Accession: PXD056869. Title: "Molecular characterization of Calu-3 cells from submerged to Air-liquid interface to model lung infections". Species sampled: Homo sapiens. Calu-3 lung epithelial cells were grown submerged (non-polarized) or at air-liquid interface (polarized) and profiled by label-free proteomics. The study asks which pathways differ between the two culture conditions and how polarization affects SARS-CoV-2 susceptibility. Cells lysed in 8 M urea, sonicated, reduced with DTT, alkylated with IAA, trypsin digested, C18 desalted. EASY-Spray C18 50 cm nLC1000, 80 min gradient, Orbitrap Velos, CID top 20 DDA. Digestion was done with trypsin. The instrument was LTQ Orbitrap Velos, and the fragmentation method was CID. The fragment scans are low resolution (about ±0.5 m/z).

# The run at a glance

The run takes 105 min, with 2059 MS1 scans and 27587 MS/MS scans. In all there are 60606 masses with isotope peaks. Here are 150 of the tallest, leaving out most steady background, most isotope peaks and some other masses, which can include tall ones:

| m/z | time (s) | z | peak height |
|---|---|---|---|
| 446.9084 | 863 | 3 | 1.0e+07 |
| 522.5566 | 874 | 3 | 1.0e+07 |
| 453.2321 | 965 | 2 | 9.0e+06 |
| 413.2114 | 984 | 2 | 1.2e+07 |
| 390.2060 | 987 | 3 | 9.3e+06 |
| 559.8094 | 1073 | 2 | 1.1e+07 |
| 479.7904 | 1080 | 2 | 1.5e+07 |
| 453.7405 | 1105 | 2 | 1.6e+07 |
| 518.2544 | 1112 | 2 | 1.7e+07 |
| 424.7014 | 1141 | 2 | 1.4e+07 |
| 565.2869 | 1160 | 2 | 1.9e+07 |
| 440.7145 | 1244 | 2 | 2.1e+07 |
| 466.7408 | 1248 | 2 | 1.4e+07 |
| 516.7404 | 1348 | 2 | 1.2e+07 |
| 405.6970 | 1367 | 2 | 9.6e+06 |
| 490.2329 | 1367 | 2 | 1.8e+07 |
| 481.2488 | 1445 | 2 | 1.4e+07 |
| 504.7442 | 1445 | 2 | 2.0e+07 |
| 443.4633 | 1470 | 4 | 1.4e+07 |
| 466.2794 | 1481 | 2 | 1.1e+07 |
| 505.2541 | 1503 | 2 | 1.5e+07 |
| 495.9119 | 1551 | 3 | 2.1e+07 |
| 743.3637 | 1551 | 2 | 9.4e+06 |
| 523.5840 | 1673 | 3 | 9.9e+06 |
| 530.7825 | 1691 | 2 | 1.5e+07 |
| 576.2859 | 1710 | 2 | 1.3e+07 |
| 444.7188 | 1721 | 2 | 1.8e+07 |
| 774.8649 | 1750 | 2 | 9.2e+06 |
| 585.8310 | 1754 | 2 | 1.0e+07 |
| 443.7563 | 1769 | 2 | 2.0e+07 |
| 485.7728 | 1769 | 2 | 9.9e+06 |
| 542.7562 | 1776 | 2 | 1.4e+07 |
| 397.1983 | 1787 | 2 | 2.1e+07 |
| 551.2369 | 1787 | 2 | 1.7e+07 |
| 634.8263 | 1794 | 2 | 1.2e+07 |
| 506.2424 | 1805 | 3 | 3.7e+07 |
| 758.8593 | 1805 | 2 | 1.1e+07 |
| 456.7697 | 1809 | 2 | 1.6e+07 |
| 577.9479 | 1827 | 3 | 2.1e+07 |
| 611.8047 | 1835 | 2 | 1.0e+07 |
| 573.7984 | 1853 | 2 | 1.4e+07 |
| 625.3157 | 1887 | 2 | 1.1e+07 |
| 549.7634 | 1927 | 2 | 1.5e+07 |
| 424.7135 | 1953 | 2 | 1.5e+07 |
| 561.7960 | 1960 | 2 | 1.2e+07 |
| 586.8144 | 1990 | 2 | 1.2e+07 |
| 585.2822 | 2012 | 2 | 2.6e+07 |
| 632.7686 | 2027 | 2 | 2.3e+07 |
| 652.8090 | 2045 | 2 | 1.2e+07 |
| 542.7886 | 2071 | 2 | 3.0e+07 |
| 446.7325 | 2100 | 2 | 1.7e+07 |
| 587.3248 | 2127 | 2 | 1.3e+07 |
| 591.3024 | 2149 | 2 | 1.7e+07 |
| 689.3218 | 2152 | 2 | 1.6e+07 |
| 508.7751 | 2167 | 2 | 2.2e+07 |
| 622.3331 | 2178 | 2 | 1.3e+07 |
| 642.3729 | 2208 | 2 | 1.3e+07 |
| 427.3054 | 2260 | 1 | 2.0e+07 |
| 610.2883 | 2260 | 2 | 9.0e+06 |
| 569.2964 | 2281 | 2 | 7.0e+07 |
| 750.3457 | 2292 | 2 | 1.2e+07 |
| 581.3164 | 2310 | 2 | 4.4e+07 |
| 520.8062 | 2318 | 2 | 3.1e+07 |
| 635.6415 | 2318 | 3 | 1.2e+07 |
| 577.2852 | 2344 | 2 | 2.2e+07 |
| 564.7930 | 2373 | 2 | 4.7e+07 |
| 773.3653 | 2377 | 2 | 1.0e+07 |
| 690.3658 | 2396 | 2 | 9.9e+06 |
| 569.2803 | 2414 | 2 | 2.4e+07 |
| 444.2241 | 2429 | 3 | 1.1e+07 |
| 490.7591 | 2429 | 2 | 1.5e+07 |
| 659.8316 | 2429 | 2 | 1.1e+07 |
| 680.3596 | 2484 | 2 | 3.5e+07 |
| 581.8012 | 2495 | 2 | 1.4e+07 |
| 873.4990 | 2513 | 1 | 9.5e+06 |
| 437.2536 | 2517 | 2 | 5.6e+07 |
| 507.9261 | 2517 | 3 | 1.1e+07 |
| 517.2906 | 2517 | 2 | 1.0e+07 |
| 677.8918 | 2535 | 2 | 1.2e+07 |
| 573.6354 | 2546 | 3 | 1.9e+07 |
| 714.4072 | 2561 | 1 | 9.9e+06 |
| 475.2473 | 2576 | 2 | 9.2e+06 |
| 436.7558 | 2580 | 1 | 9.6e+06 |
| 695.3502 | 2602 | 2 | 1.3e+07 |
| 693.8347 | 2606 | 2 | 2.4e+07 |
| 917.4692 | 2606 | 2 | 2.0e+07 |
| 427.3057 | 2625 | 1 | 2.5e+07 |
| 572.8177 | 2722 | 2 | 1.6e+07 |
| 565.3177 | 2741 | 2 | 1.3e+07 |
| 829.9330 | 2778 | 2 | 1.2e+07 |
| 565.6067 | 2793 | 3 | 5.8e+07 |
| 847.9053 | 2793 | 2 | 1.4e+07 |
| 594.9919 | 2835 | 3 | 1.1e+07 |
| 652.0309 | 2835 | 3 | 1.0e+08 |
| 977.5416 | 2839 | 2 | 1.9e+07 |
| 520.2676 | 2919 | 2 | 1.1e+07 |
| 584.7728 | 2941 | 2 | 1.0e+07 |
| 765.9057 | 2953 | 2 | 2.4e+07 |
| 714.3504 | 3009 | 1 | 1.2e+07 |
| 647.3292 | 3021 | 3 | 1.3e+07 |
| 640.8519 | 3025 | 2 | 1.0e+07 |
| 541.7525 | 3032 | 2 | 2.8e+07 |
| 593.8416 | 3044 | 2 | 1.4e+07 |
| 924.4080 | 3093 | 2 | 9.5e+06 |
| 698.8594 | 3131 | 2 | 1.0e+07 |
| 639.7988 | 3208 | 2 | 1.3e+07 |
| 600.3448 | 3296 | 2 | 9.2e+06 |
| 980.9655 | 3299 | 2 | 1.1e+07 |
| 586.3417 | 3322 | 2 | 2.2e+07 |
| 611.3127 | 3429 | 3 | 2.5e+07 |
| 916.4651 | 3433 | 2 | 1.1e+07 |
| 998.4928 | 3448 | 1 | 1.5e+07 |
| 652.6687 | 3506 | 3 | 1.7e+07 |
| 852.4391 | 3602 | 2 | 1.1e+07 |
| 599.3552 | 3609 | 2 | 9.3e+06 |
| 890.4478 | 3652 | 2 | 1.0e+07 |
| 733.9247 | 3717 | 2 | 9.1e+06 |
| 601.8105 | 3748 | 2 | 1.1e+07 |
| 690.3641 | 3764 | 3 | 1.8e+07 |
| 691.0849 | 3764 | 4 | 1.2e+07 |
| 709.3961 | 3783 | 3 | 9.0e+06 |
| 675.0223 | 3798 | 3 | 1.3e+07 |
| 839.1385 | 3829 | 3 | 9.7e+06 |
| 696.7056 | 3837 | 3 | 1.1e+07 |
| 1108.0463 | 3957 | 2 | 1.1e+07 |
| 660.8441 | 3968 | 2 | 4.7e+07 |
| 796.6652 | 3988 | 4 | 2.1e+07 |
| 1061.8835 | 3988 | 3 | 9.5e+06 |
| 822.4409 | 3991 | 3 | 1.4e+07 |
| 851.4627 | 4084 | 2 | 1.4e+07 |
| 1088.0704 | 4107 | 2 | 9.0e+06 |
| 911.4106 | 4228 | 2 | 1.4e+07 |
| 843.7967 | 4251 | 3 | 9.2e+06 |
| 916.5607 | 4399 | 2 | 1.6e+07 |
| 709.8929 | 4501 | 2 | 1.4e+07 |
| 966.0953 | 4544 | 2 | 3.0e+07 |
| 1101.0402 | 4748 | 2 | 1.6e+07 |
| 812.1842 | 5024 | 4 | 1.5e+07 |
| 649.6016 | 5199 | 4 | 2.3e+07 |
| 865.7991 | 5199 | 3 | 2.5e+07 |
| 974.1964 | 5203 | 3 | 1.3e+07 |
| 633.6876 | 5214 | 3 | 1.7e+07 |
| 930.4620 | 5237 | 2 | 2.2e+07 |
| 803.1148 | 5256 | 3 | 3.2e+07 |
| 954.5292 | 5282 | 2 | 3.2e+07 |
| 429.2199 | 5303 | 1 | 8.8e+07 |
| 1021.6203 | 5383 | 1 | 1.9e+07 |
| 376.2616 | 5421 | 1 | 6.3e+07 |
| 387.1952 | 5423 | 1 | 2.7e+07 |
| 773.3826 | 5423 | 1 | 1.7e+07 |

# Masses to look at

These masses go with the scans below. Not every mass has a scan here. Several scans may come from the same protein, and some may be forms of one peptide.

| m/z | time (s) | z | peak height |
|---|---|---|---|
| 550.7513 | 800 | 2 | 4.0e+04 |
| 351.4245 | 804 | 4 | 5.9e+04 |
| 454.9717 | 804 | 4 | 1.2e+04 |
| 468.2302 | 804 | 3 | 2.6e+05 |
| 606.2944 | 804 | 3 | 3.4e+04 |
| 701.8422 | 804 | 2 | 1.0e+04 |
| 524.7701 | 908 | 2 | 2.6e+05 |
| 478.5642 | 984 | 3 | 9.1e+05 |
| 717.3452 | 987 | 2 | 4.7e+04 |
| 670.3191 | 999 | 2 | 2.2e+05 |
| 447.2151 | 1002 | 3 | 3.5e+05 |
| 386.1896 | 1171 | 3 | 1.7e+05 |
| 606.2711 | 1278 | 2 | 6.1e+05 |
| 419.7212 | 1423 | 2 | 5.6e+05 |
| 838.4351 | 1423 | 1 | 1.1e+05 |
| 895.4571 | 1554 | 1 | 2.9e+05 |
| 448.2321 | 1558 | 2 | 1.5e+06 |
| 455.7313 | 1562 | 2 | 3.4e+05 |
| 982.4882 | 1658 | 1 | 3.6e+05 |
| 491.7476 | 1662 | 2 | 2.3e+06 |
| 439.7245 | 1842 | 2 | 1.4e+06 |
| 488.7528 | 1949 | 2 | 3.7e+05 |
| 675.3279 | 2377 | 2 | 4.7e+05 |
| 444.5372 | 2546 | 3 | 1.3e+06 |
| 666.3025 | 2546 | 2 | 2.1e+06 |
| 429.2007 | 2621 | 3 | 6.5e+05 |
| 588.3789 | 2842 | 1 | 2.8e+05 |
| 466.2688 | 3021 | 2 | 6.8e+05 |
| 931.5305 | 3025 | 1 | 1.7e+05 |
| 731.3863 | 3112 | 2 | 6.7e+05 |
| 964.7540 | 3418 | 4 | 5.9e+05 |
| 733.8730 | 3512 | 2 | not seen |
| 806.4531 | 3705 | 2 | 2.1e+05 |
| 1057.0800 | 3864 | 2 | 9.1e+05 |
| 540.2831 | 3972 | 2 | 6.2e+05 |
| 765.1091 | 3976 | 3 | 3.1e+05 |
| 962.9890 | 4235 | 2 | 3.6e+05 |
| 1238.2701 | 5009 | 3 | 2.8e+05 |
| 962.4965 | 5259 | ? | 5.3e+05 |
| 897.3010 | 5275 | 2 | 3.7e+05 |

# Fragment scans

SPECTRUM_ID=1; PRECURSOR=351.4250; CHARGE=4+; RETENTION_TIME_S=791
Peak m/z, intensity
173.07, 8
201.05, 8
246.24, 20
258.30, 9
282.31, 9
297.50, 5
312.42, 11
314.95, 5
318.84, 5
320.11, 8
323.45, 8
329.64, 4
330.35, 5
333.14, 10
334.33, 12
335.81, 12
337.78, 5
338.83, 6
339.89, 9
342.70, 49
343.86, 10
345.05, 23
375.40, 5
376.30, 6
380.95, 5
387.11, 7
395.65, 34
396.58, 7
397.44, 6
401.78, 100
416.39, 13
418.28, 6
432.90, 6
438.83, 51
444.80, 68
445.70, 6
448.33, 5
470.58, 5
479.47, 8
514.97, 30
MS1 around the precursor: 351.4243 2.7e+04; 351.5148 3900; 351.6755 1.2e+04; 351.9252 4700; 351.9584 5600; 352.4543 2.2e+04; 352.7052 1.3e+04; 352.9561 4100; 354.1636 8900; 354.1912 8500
Proposed peptide: GSLSGIGPDWGNSR (very likely)
From: Tubulin polyglutamylase TTLL7 (TTLL7, Q6ZT98)
Fragment annotation:
y4 432.90
y7++ +PDW 416.39
y8++ +G 444.80
b4 345.05
b5 +G 401.78
b6 +I 514.97

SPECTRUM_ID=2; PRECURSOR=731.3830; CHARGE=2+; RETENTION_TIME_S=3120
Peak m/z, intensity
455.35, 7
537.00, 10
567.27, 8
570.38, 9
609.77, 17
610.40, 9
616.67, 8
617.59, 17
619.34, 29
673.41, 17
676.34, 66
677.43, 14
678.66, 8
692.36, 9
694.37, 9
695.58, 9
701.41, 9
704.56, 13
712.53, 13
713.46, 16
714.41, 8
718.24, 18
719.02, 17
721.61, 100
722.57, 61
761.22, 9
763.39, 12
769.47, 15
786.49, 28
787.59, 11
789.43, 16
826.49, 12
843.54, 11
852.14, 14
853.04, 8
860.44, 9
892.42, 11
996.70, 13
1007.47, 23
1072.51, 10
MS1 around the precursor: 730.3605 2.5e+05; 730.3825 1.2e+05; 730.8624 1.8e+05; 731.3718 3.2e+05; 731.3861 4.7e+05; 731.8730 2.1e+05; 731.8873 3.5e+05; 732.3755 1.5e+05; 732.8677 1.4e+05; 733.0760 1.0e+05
Proposed peptide: NLQVFAIGPQC(+57.02)SK (near certain)
From: C-X-C motif chemokine 5 (CXCL5, P42830)
Fragment annotation:
y5 619.34
y6 +G 676.34
y7 +I 789.43
y8 +A 860.44
y9 +F 1007.47
b4 455.35
b6 +FA 673.41
b7 +I 786.49
b8 +G 843.54
b7-NH3 769.47
b8-NH3 826.49
y6 iso1 677.43
b7 iso1 787.59

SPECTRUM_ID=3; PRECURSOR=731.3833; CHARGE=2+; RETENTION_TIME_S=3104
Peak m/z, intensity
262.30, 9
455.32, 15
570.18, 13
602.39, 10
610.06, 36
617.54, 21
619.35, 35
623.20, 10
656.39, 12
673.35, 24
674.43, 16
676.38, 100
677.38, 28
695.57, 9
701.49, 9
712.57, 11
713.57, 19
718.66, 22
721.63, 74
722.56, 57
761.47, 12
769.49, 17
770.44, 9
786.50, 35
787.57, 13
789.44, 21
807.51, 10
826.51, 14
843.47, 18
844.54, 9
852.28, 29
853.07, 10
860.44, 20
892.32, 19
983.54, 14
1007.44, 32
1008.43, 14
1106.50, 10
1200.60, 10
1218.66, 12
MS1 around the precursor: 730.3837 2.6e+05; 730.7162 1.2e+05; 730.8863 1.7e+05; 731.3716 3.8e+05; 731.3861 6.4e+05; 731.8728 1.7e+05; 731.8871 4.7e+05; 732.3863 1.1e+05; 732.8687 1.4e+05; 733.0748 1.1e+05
The same precursor as scan 2 and at about the same time. The peaks in common include scan 2's b6, b7, b8, y5, y6, y7, y8 and y9.
Proposed peptide: NLQVFAIGPQC(+57.02)SK (near certain)
From: C-X-C motif chemokine 5 (CXCL5, P42830)
Fragment annotation:
y5 619.35
y6 +G 676.38
y7 +I 789.44
y8 +A 860.44
y9 +F 1007.44
y10 +V 1106.50
b4 455.32
b5 +F 602.39
b6 +A 673.35
b7 +I 786.50
b8 +G 843.47
b6-NH3 656.39
b7-NH3 769.49
b8-NH3 826.51
y6 iso1 677.38
b7-NH3 iso1 770.44
b7 iso1 787.57
b8 iso1 844.54
y9 iso1 1008.43

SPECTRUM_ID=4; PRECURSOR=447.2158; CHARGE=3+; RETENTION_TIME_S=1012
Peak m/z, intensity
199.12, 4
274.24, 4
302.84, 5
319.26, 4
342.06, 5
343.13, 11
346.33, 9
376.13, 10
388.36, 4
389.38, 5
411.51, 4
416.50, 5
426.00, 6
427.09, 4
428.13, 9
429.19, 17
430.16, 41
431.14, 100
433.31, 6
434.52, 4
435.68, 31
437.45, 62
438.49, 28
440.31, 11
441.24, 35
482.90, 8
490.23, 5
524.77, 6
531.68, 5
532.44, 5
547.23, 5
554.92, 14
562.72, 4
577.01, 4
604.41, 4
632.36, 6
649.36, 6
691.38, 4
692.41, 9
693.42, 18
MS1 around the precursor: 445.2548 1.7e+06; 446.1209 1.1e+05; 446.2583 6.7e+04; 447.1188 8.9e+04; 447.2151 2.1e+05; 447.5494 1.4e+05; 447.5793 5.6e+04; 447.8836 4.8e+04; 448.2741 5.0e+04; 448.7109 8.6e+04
Proposed peptide: KEDIYSGGGGGGSR (near certain)
From: Heterogeneous nuclear ribonucleoprotein A0 (HNRNPA0, Q13151)
Fragment annotation:
y3 +GSR 319.26
y4 +G 376.13
y5 +G 433.31
y6 +G 490.23
y7 +G 547.23
y7++ 274.24
y8 +G 604.41
y8++ 302.84
y9 +S 691.38
y9++ 346.33
y10++ +Y 428.13
b5 649.36
b10++ 482.90
b5-NH3 632.36
p-H2O+++ 441.24

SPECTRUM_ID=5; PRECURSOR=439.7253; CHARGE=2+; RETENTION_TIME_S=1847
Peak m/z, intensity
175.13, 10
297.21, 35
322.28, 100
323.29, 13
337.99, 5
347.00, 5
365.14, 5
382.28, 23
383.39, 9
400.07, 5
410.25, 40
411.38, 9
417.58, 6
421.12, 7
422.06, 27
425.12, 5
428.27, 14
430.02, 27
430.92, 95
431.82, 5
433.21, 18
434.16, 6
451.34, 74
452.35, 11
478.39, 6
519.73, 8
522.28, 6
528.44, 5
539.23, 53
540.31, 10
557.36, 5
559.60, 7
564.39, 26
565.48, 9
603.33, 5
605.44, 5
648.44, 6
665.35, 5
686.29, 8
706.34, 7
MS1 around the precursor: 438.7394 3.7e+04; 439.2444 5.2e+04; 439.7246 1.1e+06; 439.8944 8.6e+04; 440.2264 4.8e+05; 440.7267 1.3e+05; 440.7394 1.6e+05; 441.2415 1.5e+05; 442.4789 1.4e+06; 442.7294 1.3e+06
Proposed peptide: DAQIEFR (near certain)
From: Cilia- and flagella- associated protein 210 (CFAP210, Q0VFZ6)
Fragment annotation:
y1 +R 175.13
y2 +F 322.28
y3 +E 451.34
y4 +I 564.39
y6++ +AQ 382.28
b4 428.27
b5 +E 557.36
y3-H2O 433.21
b3-H2O 297.21
b4-H2O 410.25
b5-H2O 539.23
b6-H2O 686.29
p-H2O++ 430.92
b4-H2O iso1 411.38
y3-H2O iso1 434.16
y3 iso1 452.35
y4 iso1 565.48

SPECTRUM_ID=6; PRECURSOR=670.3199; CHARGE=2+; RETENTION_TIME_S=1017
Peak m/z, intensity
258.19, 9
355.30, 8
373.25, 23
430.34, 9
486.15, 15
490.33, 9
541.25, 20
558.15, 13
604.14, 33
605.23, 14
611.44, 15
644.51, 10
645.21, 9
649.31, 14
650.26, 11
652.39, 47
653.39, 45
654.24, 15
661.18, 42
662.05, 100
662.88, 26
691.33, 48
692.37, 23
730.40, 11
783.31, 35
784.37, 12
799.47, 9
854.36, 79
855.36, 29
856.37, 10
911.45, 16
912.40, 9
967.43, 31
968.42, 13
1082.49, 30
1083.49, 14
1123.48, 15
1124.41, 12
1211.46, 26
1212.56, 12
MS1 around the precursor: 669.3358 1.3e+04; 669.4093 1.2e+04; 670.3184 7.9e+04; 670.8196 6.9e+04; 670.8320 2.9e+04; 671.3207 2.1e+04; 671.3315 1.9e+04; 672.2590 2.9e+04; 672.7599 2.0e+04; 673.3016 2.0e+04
Same neutral mass as scan 4, at another charge and at about the same time. The peaks in common include scan 4's b5, y6, y8 and y9.
Proposed peptide: KEDIYSGGGGGGSR (near certain)
From: Heterogeneous nuclear ribonucleoprotein A0 (HNRNPA0, Q13151)
Fragment annotation:
y6 490.33
y8 +GG 604.14
y9 +S 691.33
y10 +Y 854.36
y11 +I 967.43
y12 +D 1082.49
y13 +E 1211.46
b2 +KE 258.19
b3 +D 373.25
b4 +I 486.15
b5 +Y 649.31
p-H2O++ 661.18
y8 iso1 605.23
y9 iso1 692.37
y10 iso1 855.36
y11 iso1 968.42
y12 iso1 1083.49
y13 iso1 1212.56

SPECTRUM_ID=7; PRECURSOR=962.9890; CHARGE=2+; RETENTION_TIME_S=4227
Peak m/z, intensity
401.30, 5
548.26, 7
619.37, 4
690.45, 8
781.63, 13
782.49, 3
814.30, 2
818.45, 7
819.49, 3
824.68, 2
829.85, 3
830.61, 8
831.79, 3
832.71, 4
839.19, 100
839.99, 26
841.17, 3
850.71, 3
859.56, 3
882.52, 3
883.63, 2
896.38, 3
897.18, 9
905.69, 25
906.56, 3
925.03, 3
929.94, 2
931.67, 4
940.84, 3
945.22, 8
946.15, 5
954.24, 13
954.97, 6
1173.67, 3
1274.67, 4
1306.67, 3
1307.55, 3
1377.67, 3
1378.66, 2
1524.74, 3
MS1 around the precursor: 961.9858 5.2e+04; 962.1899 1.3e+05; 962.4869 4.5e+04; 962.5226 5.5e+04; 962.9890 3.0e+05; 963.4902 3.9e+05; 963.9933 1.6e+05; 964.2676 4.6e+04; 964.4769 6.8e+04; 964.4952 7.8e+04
Proposed peptide: FTPGTFTNQIQAAFREP (near certain)
From: Small ribosomal subunit protein uS2 (RPSA, P08865)
Fragment annotation:
y3 +REP 401.30
y4 +F 548.26
y5 +A 619.37
y6 +A 690.45
y7 +Q 818.45
y8 +I 931.67
y10 +NQ 1173.67
y11 +T 1274.67
y15++ 839.19
b12 1306.67
b13 +A 1377.67
b14 +F 1524.74
b16++ +RE 905.69
y14-H2O++ 781.63
p-H2O++ 954.24
y7 iso1 819.49
b13 iso1 1378.66

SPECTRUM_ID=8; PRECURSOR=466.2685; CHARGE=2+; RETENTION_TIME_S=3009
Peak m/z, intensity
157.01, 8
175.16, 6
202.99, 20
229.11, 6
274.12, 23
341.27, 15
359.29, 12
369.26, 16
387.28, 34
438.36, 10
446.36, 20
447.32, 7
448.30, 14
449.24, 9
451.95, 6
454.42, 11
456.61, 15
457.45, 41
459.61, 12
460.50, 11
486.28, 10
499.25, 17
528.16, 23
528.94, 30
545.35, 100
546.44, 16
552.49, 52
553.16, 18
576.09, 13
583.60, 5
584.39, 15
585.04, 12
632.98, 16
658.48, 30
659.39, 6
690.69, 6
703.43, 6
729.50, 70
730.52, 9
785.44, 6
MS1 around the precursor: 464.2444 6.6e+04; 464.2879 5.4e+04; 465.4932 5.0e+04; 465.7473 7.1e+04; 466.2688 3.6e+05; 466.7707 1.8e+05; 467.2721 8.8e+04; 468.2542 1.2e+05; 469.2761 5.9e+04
Proposed peptide: SDAIVWLK (near certain)
From: Asparagine--tRNA ligase, cytoplasmic (NARS1, O43776)
Fragment annotation:
y3 +WLK 446.36
y4 +V 545.35
y5 +I 658.48
y6 +A 729.50
b2 +SD 202.99
b3 +A 274.12
b4 +I 387.28
b5 +V 486.28
b7 +WL 785.44
b4-H2O 369.26
a2 175.16
p-H2O++ 457.45
y3 iso1 447.32
y4 iso1 546.44
y5 iso1 659.39
y6 iso1 730.52

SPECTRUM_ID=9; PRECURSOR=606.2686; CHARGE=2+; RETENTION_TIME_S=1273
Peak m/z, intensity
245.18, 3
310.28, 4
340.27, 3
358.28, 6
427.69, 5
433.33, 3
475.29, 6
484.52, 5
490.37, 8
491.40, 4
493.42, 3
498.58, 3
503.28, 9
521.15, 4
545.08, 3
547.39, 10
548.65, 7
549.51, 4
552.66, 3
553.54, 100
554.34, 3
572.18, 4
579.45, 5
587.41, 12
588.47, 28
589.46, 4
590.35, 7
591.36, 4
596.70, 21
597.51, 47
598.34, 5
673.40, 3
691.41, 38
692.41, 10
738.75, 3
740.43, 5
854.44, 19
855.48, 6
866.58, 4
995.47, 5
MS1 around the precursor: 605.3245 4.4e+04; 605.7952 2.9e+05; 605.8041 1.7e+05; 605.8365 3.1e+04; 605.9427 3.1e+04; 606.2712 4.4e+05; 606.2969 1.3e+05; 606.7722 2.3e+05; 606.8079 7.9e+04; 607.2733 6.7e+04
Compared with scan 6, this peptide measures about 128.10 Da lighter. Shared peaks include scan 6's y6, y9 and y10.
Proposed peptide: EDIYSGGGGGGSR (near certain)
From: Heterogeneous nuclear ribonucleoprotein A0 (HNRNPA0, Q13151)
Fragment annotation:
y5 433.33
y6 +G 490.37
y7 +G 547.39
y9 +SG 691.41
y10 +Y 854.44
y11++ +I 484.52
y8-NH3 587.41
y9-H2O 673.40
b3-H2O 340.27
b4-H2O 503.28
b5-H2O 590.35
a4 493.42
p-H2O++ 597.51
y9 iso1 692.41
y10 iso1 855.48

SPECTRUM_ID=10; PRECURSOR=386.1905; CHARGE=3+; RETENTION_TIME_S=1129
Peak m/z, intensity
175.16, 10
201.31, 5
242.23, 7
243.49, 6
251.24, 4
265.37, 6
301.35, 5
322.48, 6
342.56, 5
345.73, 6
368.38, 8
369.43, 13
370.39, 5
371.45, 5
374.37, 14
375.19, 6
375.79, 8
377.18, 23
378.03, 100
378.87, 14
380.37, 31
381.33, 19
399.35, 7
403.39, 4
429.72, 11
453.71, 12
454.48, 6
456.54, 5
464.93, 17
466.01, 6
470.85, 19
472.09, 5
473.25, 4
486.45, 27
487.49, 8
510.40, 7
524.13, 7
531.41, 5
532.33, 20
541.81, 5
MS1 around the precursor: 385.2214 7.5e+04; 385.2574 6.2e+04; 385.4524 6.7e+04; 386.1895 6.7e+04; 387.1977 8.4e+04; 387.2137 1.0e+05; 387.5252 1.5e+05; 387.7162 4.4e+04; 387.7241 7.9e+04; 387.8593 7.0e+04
Proposed peptide: HLSEGFSHSR (near certain)
From: Sequestosome-1 (SQSTM1, Q13501)
Fragment annotation:
y1 +R 175.16
y3 +HS 399.35
y4 +S 486.45
y8++ 453.71
y9++ +L 510.40
b2 +HL 251.24
y4 iso1 487.49

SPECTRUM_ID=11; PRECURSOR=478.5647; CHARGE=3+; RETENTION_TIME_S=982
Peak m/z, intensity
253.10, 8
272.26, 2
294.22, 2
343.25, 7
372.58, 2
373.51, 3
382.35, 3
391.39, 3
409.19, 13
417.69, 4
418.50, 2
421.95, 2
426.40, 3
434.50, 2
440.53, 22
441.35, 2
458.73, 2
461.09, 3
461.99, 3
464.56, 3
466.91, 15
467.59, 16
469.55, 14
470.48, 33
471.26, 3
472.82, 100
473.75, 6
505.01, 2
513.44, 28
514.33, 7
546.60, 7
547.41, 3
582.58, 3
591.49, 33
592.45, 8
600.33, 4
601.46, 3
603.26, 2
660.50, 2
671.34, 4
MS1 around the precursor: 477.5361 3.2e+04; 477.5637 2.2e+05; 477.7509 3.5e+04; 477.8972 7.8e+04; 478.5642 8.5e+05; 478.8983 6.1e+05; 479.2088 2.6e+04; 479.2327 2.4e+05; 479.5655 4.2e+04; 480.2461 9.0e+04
Proposed peptide: DHRPPC(+57.02)AQEAPR (near certain)
From: Sequestosome-1 (SQSTM1, Q13501)
Fragment annotation:
y2 +PR 272.26
y3 +A 343.25
y5 +QE 600.33
y6 +A 671.34
y9++ +PPC(+57.02) 513.44
y10++ +R 591.49
y11+++ +H 440.53
b2 +DH 253.10
b3 +R 409.19
b5 +PP 603.26
b7++ +C(+57.02)A 417.69

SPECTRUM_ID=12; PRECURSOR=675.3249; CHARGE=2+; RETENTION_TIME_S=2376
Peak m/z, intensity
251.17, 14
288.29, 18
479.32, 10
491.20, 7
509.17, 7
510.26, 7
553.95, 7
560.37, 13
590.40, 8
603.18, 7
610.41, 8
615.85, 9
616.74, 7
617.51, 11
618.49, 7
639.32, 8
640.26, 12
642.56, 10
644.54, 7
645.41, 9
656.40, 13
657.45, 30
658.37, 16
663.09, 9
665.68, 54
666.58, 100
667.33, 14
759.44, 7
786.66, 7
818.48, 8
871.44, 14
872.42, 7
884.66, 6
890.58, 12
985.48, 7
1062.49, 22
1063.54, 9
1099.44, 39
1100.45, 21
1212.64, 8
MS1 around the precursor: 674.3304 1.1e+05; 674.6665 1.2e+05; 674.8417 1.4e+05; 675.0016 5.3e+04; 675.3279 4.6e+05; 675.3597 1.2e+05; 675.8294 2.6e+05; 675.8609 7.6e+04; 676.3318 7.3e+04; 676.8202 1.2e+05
Proposed peptide: HLNNNFMFGQK (very likely)
From: Heterogeneous nuclear ribonucleoprotein L (HNRNPL, P14866)
Fragment annotation:
y5 610.41
y8 +NNF 985.48
y9 +N 1099.44
y10 +L 1212.64
b2 +HL 251.17
y4 or b4 479.32
y7 or b7 871.44
p-H2O++ 666.58
y9 iso1 1100.45

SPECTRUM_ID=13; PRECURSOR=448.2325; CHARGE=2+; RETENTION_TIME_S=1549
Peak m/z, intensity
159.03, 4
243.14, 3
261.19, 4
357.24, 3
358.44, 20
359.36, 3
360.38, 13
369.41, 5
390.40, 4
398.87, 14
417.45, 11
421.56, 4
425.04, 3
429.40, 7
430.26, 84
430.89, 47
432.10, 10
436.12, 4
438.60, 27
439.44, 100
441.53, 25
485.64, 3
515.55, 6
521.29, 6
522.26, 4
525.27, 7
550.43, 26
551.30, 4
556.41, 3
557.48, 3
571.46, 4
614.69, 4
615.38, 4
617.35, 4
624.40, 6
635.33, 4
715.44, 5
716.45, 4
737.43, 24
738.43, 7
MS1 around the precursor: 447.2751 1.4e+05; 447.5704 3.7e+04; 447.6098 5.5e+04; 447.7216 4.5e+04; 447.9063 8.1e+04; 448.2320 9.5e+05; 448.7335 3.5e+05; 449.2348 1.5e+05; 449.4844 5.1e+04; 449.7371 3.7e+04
Proposed peptide: GTSEFLNK (very likely)
From: Endoplasmin (HSP90B1, P14625)
Fragment annotation:
y2 +NK 261.19
y4 +FL 521.29
y6 +SE 737.43
b2 +GT 159.03
b5 +SEF 522.26
b6 +L 635.33
y2-H2O 243.14
y6-H2O++ 360.38
b6-H2O 617.35
p-H2O++ 439.44
y6 iso1 738.43

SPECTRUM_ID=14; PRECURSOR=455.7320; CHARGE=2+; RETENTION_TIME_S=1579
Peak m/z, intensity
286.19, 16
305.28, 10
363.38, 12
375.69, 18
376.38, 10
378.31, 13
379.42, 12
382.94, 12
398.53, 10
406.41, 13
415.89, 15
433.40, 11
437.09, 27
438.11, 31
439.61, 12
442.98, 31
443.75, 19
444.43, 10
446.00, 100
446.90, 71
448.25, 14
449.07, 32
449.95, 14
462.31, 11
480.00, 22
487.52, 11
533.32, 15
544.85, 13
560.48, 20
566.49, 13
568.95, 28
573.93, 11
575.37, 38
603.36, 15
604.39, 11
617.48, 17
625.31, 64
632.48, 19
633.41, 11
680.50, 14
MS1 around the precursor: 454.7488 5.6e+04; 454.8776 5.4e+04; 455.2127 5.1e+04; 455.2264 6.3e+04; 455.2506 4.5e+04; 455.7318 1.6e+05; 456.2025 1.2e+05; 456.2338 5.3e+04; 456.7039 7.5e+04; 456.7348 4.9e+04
Proposed peptide: DGIYVSEK (very likely)
From: Large ribosomal subunit protein uL6 (RPL9, P32969)
Fragment annotation:
y4 462.31
y5 +Y 625.31
b3 +DGI 286.19
b4 +Y 449.07

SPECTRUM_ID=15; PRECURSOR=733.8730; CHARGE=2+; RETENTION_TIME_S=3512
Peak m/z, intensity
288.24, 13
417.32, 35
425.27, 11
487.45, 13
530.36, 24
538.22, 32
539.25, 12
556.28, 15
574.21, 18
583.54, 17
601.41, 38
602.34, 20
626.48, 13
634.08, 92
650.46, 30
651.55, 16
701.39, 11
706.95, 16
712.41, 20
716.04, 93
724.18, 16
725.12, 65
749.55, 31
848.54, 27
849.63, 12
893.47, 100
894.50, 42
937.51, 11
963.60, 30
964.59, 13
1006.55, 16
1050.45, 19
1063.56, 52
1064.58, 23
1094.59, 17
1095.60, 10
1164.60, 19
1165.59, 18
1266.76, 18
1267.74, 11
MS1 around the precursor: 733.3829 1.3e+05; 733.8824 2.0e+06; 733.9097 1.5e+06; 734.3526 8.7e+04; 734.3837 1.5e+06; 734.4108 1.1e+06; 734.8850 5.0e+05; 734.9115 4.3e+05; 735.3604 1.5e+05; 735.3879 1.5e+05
Proposed peptide: GTGSNITDAFLSQR (toss-up); else QNKMM(+15.99)TGELRNK at M+1 (long shot)
From: Beta-galactosidase (GLB1, P16278), if the peptide is right
Fragment annotation (top candidate):
y5 650.46
y8 +TDA 937.51
y9 +I 1050.45
y11++ +SN 626.48
b5 417.32
b6 +I 530.36
y10 or b12 1164.60
p-H2O++ 725.12
y5 iso1 651.55

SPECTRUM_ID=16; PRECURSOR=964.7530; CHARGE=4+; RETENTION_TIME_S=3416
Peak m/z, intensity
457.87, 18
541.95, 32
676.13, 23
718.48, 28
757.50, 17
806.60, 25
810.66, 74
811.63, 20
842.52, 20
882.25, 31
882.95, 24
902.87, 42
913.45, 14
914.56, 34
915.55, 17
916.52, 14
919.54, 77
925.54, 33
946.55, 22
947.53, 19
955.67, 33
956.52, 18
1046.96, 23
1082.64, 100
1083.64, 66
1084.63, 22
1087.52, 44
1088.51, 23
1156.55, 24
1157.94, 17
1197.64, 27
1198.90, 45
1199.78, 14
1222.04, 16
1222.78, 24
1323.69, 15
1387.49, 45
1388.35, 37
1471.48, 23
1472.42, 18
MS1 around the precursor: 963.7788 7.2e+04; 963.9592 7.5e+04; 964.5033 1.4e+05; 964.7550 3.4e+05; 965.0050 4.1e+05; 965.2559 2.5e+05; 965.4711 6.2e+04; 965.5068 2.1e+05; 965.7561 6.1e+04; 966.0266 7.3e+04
Proposed peptide: RVEIQMPKPAEAPTAPSPAQTLENSEPAPVSQLQSR at M+1 (toss-up); else RVEIQMPKPAEAPTAPSPAQ(+0.98)TLENSEPAPVSQLQSR (long shot); else RVEIQMPKPAEAPTAPSPAQTLEN(+0.98)SEPAPVSQLQSR (long shot); else RVEIQ(+0.98)MPKPAEAPTAPSPAQTLENSEPAPVSQLQSR (long shot)
From: Septin-9 (SEPTIN9, Q9UHD8), if the peptide is right
Fragment annotation (top candidate):
y6 718.48
y8 +PV 914.56
y8++ 457.87
y10 +PA 1082.64
y10++ 541.95
b6 757.50
b12++ 676.13
b15++ +PTA 810.66
b17++ +PS 902.87
b25+++ 882.25
b26++ +E 1387.49
b26+++ 925.54
b28++ +PA 1471.48
b30+++ +PV 1046.96
b34+++ 1198.90
b22++ or y33+++ 1157.94
y8 iso1 915.55
y10 iso1 1083.64

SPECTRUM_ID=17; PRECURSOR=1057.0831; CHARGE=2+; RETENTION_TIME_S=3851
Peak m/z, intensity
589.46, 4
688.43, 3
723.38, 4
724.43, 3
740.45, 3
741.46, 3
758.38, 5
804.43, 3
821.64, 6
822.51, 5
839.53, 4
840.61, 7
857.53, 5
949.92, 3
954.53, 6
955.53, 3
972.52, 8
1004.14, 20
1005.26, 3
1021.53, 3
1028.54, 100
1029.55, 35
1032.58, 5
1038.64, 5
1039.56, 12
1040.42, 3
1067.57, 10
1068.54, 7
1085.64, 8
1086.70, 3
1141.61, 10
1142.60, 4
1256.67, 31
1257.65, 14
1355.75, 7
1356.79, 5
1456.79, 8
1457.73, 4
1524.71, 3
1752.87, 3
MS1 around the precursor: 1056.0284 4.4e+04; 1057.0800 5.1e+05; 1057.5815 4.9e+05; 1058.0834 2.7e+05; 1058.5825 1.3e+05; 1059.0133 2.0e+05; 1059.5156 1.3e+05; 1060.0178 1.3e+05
Proposed peptide: TILSNQTVDIPENVDITLK (near certain)
From: Large ribosomal subunit protein uL6 (RPL9, P32969)
Fragment annotation:
y5 589.46
y6 +V 688.43
y9 +PEN 1028.54
y10 +I 1141.61
y11 +D 1256.67
y12 +V 1355.75
y13 +T 1456.79
y17++ 949.92
b7 758.38
b8 +V 857.53
b9 +D 972.52
b10 +I 1085.64
b14 1524.71
b16 +DI 1752.87
b7-H2O 740.45
b7-NH3 741.46
b8-H2O 839.53
b9-H2O 954.53
b10-H2O 1067.57
y9 iso1 1029.55
b10 iso1 1086.70
y10 iso1 1142.60
y11 iso1 1257.65
y12 iso1 1356.79
y13 iso1 1457.73

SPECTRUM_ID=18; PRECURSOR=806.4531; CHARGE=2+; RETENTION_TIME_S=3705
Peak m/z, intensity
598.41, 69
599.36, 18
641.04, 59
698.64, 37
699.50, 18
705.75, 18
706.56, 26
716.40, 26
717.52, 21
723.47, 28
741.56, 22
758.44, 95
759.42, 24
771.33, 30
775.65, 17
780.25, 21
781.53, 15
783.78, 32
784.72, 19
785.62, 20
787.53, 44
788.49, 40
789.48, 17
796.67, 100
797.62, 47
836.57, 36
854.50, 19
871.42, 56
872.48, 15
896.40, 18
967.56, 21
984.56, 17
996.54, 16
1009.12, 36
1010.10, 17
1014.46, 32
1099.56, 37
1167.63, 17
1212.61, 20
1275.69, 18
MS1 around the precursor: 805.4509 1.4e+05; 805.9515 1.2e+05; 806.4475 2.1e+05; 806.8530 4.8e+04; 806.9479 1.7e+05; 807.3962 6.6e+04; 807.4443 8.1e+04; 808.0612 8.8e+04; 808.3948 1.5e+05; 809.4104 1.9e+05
Proposed peptide: TVGAALDILC(+57.02)PSGPIK (very likely)
From: Beta-galactosidase (GLB1, P16278)
Fragment annotation:
y6 598.41
y7 +C(+57.02) 758.44
y8 +L 871.42
y9 +I 984.56
y10 +D 1099.56
y11 +L 1212.61
y14++ +GAA 706.56
b9 854.50
b10 +C(+57.02) 1014.46
b8-H2O 723.47
b10-H2O 996.54
y6 iso1 599.36
y7 iso1 759.42
y8 iso1 872.48

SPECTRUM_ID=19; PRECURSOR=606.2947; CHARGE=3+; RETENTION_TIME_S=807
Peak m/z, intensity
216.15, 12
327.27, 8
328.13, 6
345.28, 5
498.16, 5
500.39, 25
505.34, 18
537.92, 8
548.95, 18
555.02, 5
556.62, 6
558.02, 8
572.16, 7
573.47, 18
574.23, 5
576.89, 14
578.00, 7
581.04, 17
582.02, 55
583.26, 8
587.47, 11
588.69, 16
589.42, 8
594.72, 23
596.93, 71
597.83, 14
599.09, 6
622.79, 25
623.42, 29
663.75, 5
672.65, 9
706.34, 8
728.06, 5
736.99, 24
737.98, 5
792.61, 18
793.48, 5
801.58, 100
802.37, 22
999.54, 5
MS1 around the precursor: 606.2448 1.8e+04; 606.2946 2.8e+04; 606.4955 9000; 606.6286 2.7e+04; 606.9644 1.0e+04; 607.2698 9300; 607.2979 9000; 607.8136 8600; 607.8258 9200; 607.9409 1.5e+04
Proposed peptide: SQEEVPPDSDDNKTKK (very likely)
From: Inverted formin-2 (INF2, Q27J81)
Fragment annotation:
y11++ 622.79
y12++ +V 672.65
y13++ +E 736.99
y14++ +E 801.58
b2 +SQ 216.15
b3 +E 345.28
b5 +EV 573.47
y13-H2O++ 728.06
y14-H2O++ 792.61
b3-H2O 327.27

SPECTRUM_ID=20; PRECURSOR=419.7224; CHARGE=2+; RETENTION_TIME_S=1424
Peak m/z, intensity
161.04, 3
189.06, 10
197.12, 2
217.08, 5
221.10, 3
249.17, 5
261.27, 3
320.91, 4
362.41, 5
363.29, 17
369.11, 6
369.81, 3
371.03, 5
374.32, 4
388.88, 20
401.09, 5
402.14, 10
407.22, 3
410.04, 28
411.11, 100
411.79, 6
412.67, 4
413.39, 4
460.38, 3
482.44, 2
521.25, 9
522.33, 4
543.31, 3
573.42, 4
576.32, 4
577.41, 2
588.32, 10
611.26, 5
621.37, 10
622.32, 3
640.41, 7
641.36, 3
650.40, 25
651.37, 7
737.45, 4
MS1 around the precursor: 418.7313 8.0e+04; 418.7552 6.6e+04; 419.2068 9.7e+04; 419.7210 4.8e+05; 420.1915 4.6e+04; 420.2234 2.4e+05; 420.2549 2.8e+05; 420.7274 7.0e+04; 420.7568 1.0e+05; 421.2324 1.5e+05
Proposed peptide: TSEFLNK (near certain)
From: Endoplasmin (HSP90B1, P14625)
Fragment annotation:
y3 +LNK 374.32
y4 +F 521.25
y5 +E 650.40
y6 +S 737.45
b2 +TS 189.06
a2 161.04
p-H2O++ 411.11
y4 iso1 522.33
y5 iso1 651.37

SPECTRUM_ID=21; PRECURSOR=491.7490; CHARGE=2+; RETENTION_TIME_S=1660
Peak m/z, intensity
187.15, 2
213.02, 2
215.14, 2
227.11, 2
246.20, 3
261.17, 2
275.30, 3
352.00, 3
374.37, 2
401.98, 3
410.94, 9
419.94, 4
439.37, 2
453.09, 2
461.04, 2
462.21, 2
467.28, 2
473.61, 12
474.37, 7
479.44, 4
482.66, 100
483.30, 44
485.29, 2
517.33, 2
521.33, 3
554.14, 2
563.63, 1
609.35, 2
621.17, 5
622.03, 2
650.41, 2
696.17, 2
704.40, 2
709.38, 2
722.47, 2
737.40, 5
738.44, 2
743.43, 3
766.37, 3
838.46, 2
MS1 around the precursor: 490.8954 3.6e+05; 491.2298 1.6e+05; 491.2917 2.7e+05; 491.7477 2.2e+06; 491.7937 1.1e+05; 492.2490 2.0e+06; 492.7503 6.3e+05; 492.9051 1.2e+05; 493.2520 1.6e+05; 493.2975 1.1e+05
Relative to scan 13, this peptide measures about 87.03 Da heavier. Recurring here: that scan's y2, y4 and y6. Shifted by that mass: that scan's b2 to 246.20 (b3 here), b6 to 722.47 (b7 here).
Proposed peptide: SGTSEFLNK (near certain)
From: Endoplasmin (HSP90B1, P14625)
Fragment annotation:
y2 +NK 261.17
y4 +FL 521.33
y5 +E 650.41
y6 +S 737.40
y7++ +T 419.94
b3 +SGT 246.20
b5 +SE 462.21
b7 +FL 722.47
y7-H2O++ 410.94
p-H2O++ 482.66
y6 iso1 738.44

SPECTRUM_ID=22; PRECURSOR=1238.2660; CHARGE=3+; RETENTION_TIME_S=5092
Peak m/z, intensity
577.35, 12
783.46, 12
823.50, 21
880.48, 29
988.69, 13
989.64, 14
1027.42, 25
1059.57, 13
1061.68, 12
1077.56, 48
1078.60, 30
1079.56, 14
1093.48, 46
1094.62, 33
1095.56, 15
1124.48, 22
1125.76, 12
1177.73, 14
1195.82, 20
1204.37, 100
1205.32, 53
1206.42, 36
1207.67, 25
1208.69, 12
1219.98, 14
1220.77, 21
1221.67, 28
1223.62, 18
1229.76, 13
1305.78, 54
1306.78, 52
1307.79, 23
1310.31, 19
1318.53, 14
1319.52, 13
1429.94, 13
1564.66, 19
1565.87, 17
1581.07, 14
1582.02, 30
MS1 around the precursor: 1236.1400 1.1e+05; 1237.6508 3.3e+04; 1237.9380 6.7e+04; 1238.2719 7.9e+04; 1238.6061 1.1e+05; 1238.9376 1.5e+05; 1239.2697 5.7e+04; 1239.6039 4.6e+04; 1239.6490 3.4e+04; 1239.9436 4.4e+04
Proposed peptide: KIGYNPDTVAFVPISGWN(+0.98)GDNM(+15.99)LEPSANMPWFK (toss-up); else KIGYNPDTVAFVPISGWNGDN(+0.98)M(+15.99)LEPSANMPWFK (long shot); else KIGYN(+0.98)PDTVAFVPISGWNGDNM(+15.99)LEPSANMPWFK (long shot); else KIGYNPDTVAFVPISGWNGDNMLEPSAN(+0.98)M(+15.99)PWFK (long shot)
From: Elongation factor 1-alpha 1 (EEF1A1, P68104) (or a close relative), if the peptide is right
Fragment annotation (top candidate):
y4 577.35
y9 1077.56
y17++ 1027.42
y21++ 1204.37
b9 988.69
b10 +A 1059.57
b12 +FV 1305.78
b21++ 1124.48
b24++ or y23-H2O++ 1318.53
y9 iso1 1078.60
b12 iso1 1306.78

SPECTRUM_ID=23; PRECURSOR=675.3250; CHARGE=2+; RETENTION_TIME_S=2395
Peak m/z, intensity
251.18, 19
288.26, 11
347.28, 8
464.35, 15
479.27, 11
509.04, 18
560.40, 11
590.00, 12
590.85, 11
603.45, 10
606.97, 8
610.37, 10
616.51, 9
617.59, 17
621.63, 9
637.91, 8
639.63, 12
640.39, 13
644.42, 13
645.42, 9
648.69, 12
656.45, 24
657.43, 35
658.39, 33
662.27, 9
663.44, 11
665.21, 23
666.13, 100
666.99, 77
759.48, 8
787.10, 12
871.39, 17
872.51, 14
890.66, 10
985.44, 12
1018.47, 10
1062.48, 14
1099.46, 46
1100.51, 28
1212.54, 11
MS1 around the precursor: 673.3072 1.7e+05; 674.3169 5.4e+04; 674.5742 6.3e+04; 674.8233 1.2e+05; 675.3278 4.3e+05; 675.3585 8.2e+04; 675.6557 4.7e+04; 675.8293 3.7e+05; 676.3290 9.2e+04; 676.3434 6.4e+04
The same precursor as scan 12 and at about the same time. Recurring here: that scan's b2, y5, y8, y9 and y10.
Proposed peptide: HLNNNFMFGQK (very likely)
From: Heterogeneous nuclear ribonucleoprotein L (HNRNPL, P14866)
Fragment annotation:
y5 610.37
y8 +NNF 985.44
y9 +N 1099.46
y10 +L 1212.54
y10++ 606.97
b2 +HL 251.18
b8 1018.47
b3-H2O 347.28
y4 or b4 479.27
y7 or b7 871.39
p-H2O++ 666.13
y9 iso1 1100.51

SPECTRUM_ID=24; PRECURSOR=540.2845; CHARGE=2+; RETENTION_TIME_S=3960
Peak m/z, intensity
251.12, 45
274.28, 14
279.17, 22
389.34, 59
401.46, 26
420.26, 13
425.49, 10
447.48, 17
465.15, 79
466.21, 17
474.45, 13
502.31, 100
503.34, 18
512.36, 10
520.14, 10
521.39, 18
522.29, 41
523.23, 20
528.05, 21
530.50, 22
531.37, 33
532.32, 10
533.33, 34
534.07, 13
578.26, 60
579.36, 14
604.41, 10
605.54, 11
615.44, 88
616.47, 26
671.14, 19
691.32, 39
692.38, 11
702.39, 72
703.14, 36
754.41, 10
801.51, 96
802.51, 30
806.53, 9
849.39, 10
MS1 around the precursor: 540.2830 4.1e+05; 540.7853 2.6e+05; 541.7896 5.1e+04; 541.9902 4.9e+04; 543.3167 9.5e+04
Proposed peptide: DYWLIDVR (near certain)
From: Aminopeptidase N (ANPEP, P15144)
Fragment annotation:
y2 +VR 274.28
y3 +D 389.34
y4 +I 502.31
y5 +L 615.44
y6 +W 801.51
y6++ 401.46
b2 +DY 279.17
b3 +W 465.15
b4 +L 578.26
b5 +I 691.32
b6 +D 806.53
a2 251.12
p-H2O++ 531.37
b3 iso1 466.21
y4 iso1 503.34
b4 iso1 579.36
y5 iso1 616.47
b5 iso1 692.38
y6 iso1 802.51

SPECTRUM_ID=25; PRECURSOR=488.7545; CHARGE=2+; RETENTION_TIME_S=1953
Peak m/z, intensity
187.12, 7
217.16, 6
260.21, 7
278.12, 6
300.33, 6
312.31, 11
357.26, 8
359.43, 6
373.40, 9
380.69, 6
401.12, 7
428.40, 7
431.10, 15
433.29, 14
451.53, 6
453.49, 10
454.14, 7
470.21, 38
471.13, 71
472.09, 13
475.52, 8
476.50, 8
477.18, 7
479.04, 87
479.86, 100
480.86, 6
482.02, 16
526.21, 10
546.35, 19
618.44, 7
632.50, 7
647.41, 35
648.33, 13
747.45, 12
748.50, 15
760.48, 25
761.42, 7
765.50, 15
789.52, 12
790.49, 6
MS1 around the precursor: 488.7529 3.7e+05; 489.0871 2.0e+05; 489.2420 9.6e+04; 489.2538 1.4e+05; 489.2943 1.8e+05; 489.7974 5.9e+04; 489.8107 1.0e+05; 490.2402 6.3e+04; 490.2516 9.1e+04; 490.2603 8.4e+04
Proposed peptide: DTLTLEER (near certain)
From: Septin-9 (SEPTIN9, Q9UHD8)
Fragment annotation:
y3 +EER 433.29
y4 +L 546.35
y5 +T 647.41
y6 +L 760.48
y6++ 380.69
b2 +DT 217.16
b3-H2O 312.31
p-H2O++ 479.86
y5 iso1 648.33
y6 iso1 761.42

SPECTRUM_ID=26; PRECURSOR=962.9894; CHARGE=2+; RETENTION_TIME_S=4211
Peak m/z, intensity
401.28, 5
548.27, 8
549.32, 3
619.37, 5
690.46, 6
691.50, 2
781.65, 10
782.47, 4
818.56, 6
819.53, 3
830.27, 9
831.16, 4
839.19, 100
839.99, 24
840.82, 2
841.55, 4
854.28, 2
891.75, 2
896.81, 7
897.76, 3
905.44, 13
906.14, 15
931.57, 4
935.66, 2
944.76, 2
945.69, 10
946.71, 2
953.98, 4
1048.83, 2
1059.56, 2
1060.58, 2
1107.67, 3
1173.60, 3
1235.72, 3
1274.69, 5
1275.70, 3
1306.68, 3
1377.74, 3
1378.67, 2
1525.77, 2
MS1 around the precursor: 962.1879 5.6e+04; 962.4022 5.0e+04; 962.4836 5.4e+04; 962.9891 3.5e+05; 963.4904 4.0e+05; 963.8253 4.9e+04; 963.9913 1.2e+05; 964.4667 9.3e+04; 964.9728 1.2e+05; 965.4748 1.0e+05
Same precursor as scan 7 and at about the same time. Recurring here: scan 7's y4, y5, y6, y7, y8, y10, y11 and y15++.
Proposed peptide: FTPGTFTNQIQAAFREP (near certain)
From: Small ribosomal subunit protein uS2 (RPSA, P08865)
Fragment annotation:
y3 +REP 401.28
y4 +F 548.27
y5 +A 619.37
y6 +A 690.46
y7 +Q 818.56
y8 +I 931.57
y9 +Q 1059.56
y10 +N 1173.60
y11 +T 1274.69
y15++ 839.19
b10 1107.67
b11 +Q 1235.72
b12 +A 1306.68
b13 +A 1377.74
b16++ +FRE 905.44
y14-H2O++ 781.65
y15-H2O++ 830.27
p-H2O++ 953.98
y4 iso1 549.32
y6 iso1 691.50
y7 iso1 819.53
y11 iso1 1275.70
b13 iso1 1378.67

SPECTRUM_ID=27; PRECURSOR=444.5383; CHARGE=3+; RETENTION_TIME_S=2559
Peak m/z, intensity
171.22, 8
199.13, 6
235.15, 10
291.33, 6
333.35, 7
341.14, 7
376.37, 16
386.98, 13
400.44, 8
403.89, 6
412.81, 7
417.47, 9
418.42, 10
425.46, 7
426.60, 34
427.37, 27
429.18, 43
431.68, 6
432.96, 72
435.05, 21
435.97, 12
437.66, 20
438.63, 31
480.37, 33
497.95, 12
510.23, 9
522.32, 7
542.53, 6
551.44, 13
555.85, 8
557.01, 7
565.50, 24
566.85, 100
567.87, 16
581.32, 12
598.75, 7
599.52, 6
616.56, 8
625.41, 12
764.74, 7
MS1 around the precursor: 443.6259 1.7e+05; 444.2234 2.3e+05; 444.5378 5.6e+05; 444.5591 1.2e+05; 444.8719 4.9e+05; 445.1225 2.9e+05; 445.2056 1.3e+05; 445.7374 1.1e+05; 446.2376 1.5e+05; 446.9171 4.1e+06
Proposed peptide: DDKYNDTFWK (near certain)
From: Endoplasmin (HSP90B1, P14625)
Fragment annotation:
y2 +WK 333.35
y3 +F 480.37
y4 +T 581.32
y4++ 291.33
y8++ 551.44
b4 522.32
b6++ +ND 376.37
b7++ +T 426.60
b3-H2O 341.14
p-H2O+++ 438.63

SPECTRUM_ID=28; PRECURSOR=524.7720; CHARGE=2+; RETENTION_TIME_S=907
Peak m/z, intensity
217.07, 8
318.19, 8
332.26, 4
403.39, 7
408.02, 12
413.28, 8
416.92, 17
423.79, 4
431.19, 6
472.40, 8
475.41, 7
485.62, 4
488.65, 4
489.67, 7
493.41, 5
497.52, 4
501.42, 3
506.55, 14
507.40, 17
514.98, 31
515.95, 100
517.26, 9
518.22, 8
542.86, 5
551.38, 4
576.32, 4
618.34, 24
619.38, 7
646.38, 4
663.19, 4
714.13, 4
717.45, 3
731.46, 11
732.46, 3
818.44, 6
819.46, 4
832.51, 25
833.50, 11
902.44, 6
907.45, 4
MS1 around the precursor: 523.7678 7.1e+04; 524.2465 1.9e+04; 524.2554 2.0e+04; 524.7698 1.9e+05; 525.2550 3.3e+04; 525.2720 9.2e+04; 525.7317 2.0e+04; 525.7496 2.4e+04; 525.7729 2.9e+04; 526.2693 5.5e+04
Proposed peptide: SETLSQAGQK (near certain)
From: Tumor protein D52 (TPD52, P55327)
Fragment annotation:
y3 +GQK 332.26
y6 +SQA 618.34
y7 +L 731.46
y8 +T 832.51
y8++ 416.92
b2 +SE 217.07
b3 +T 318.19
b4 +L 431.19
b6 +SQ 646.38
b7 +A 717.45
b9 +GQ 902.44
y8-H2O++ 408.02
b4-H2O 413.28
p-H2O++ 515.95
y6 iso1 619.38
y7 iso1 732.46
y8 iso1 833.50

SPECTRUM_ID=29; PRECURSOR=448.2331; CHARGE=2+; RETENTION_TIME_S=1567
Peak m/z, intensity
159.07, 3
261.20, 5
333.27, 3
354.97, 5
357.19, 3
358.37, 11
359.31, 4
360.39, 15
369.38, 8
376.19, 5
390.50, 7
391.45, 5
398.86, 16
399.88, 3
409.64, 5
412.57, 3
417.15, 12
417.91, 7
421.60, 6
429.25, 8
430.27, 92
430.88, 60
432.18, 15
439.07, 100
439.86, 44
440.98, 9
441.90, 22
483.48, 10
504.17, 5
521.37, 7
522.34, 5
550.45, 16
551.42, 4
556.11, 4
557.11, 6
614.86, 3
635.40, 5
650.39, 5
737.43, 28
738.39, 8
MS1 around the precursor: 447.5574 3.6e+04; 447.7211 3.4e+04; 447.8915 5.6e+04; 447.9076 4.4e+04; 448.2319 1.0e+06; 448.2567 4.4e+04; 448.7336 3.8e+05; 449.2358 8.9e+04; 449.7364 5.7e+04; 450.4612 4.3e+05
Same precursor as scan 13 and at about the same time. Recurring here: scan 13's b2, b6, y2, y4 and y6.
Proposed peptide: GTSEFLNK (near certain)
From: Endoplasmin (HSP90B1, P14625)
Fragment annotation:
y2 +NK 261.20
y4 +FL 521.37
y5 +E 650.39
y6 +S 737.43
y6++ 369.38
b2 +GT 159.07
b6 635.40
y6-H2O++ 360.39
p-H2O++ 439.07
y6 iso1 738.39

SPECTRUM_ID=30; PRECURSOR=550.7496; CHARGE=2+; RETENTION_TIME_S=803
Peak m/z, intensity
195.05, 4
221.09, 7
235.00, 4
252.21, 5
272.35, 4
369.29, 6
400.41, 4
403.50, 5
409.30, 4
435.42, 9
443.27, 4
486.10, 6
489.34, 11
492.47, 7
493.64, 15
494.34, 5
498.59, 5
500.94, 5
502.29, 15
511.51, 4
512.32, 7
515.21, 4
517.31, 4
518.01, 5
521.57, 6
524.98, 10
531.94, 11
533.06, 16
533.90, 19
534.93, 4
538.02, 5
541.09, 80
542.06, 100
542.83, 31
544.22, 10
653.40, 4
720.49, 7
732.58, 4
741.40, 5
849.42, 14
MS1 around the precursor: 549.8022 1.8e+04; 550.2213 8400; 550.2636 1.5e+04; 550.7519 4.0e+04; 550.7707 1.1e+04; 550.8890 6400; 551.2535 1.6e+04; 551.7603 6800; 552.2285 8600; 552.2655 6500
Proposed peptide: NHEC(+57.02)ASINR (very likely)
From: Serine/threonine-protein phosphatase PP1-alpha catalytic subunit (PPP1CA, P62136) (or a close relative)
Fragment annotation:
y4 489.34
y6 +C(+57.02)A 720.49
y7 +E 849.42
y8++ +H 493.64
b2 +NH 252.21
b4 +EC(+57.02) 541.09
b2-NH3 235.00
p-H2O++ 542.06

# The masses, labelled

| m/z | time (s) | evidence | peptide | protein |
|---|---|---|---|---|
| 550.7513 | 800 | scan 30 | NHEC(+57.02)ASINR | PPP1CA (or a close relative) |
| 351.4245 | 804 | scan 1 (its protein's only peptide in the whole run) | GSLSGIGPDWGNSR | TTLL7 (rests on one peptide) |
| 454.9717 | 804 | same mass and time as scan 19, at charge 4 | SQEEVPPDSDDNKTKK | INF2 |
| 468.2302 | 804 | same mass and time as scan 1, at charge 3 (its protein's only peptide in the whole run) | GSLSGIGPDWGNSR | TTLL7 (rests on one peptide) |
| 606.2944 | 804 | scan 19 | SQEEVPPDSDDNKTKK | INF2 |
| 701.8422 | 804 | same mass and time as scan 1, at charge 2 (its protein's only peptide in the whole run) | GSLSGIGPDWGNSR | TTLL7 (rests on one peptide) |
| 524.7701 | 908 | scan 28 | SETLSQAGQK | TPD52 |
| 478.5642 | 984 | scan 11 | DHRPPC(+57.02)AQEAPR | SQSTM1 |
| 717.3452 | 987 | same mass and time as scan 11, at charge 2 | DHRPPC(+57.02)AQEAPR | SQSTM1 |
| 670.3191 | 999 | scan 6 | KEDIYSGGGGGGSR | HNRNPA0 |
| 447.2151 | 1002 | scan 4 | KEDIYSGGGGGGSR | HNRNPA0 |
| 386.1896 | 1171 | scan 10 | HLSEGFSHSR | SQSTM1 |
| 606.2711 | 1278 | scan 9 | EDIYSGGGGGGSR | HNRNPA0 |
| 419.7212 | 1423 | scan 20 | TSEFLNK | HSP90B1 |
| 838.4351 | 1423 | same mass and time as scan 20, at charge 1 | TSEFLNK | HSP90B1 |
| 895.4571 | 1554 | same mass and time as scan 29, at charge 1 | GTSEFLNK | HSP90B1 |
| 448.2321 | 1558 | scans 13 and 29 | GTSEFLNK | HSP90B1 |
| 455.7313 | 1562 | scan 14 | DGIYVSEK | RPL9 |
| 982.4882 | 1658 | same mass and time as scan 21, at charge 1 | SGTSEFLNK | HSP90B1 |
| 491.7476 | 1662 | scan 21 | SGTSEFLNK | HSP90B1 |
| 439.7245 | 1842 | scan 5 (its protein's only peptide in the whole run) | DAQIEFR | CFAP210 (rests on one peptide) |
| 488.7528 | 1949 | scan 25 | DTLTLEER | SEPTIN9 |
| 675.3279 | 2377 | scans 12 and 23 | HLNNNFMFGQK | HNRNPL |
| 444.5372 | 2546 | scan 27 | DDKYNDTFWK | HSP90B1 |
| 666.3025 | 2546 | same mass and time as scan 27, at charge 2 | DDKYNDTFWK | HSP90B1 |
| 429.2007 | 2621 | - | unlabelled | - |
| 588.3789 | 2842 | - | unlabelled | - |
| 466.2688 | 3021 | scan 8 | SDAIVWLK | NARS1 |
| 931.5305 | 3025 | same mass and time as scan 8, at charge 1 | SDAIVWLK | NARS1 |
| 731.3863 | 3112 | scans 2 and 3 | NLQVFAIGPQC(+57.02)SK | CXCL5 |
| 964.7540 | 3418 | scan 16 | RVEIQMPKPAEAPTAPSPAQTLENSEPAPVSQLQSR at M+1 (only a guess) | SEPTIN9, if the peptide is right |
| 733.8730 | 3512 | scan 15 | GTGSNITDAFLSQR (uncertain) | GLB1, if the peptide is right |
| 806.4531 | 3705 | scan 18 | TVGAALDILC(+57.02)PSGPIK | GLB1 |
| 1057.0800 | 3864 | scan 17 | TILSNQTVDIPENVDITLK | RPL9 |
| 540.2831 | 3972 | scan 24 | DYWLIDVR | ANPEP |
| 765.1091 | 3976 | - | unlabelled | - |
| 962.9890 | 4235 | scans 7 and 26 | FTPGTFTNQIQAAFREP | RPSA |
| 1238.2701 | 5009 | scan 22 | KIGYNPDTVAFVPISGWN(+0.98)GDNM(+15.99)LEPSANMPWFK (uncertain) | EEF1A1 (or a close relative), if the peptide is right |
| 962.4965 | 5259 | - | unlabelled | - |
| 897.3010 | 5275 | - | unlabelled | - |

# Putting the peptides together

- Scans 4, 6 and 9: 2 peptides of Heterogeneous nuclear ribonucleoprotein A0 (HNRNPA0, Q13151). These scans cover residues 176-189 of its 305 residues.
- Scans 10 and 11: 2 peptides of Sequestosome-1 (SQSTM1, Q13501). These scans cover residues 108-119 and 174-183 of its 440 residues.
- Scans 13, 20, 21, 27 and 29: 4 peptides of Endoplasmin (HSP90B1, P14625). These scans cover residues 169-177 and 477-486 of its 803 residues.
- Scans 14 and 17: 2 peptides of Large ribosomal subunit protein uL6 (RPL9, P32969). These scans cover residues 3-21 and 177-184 of its 192 residues.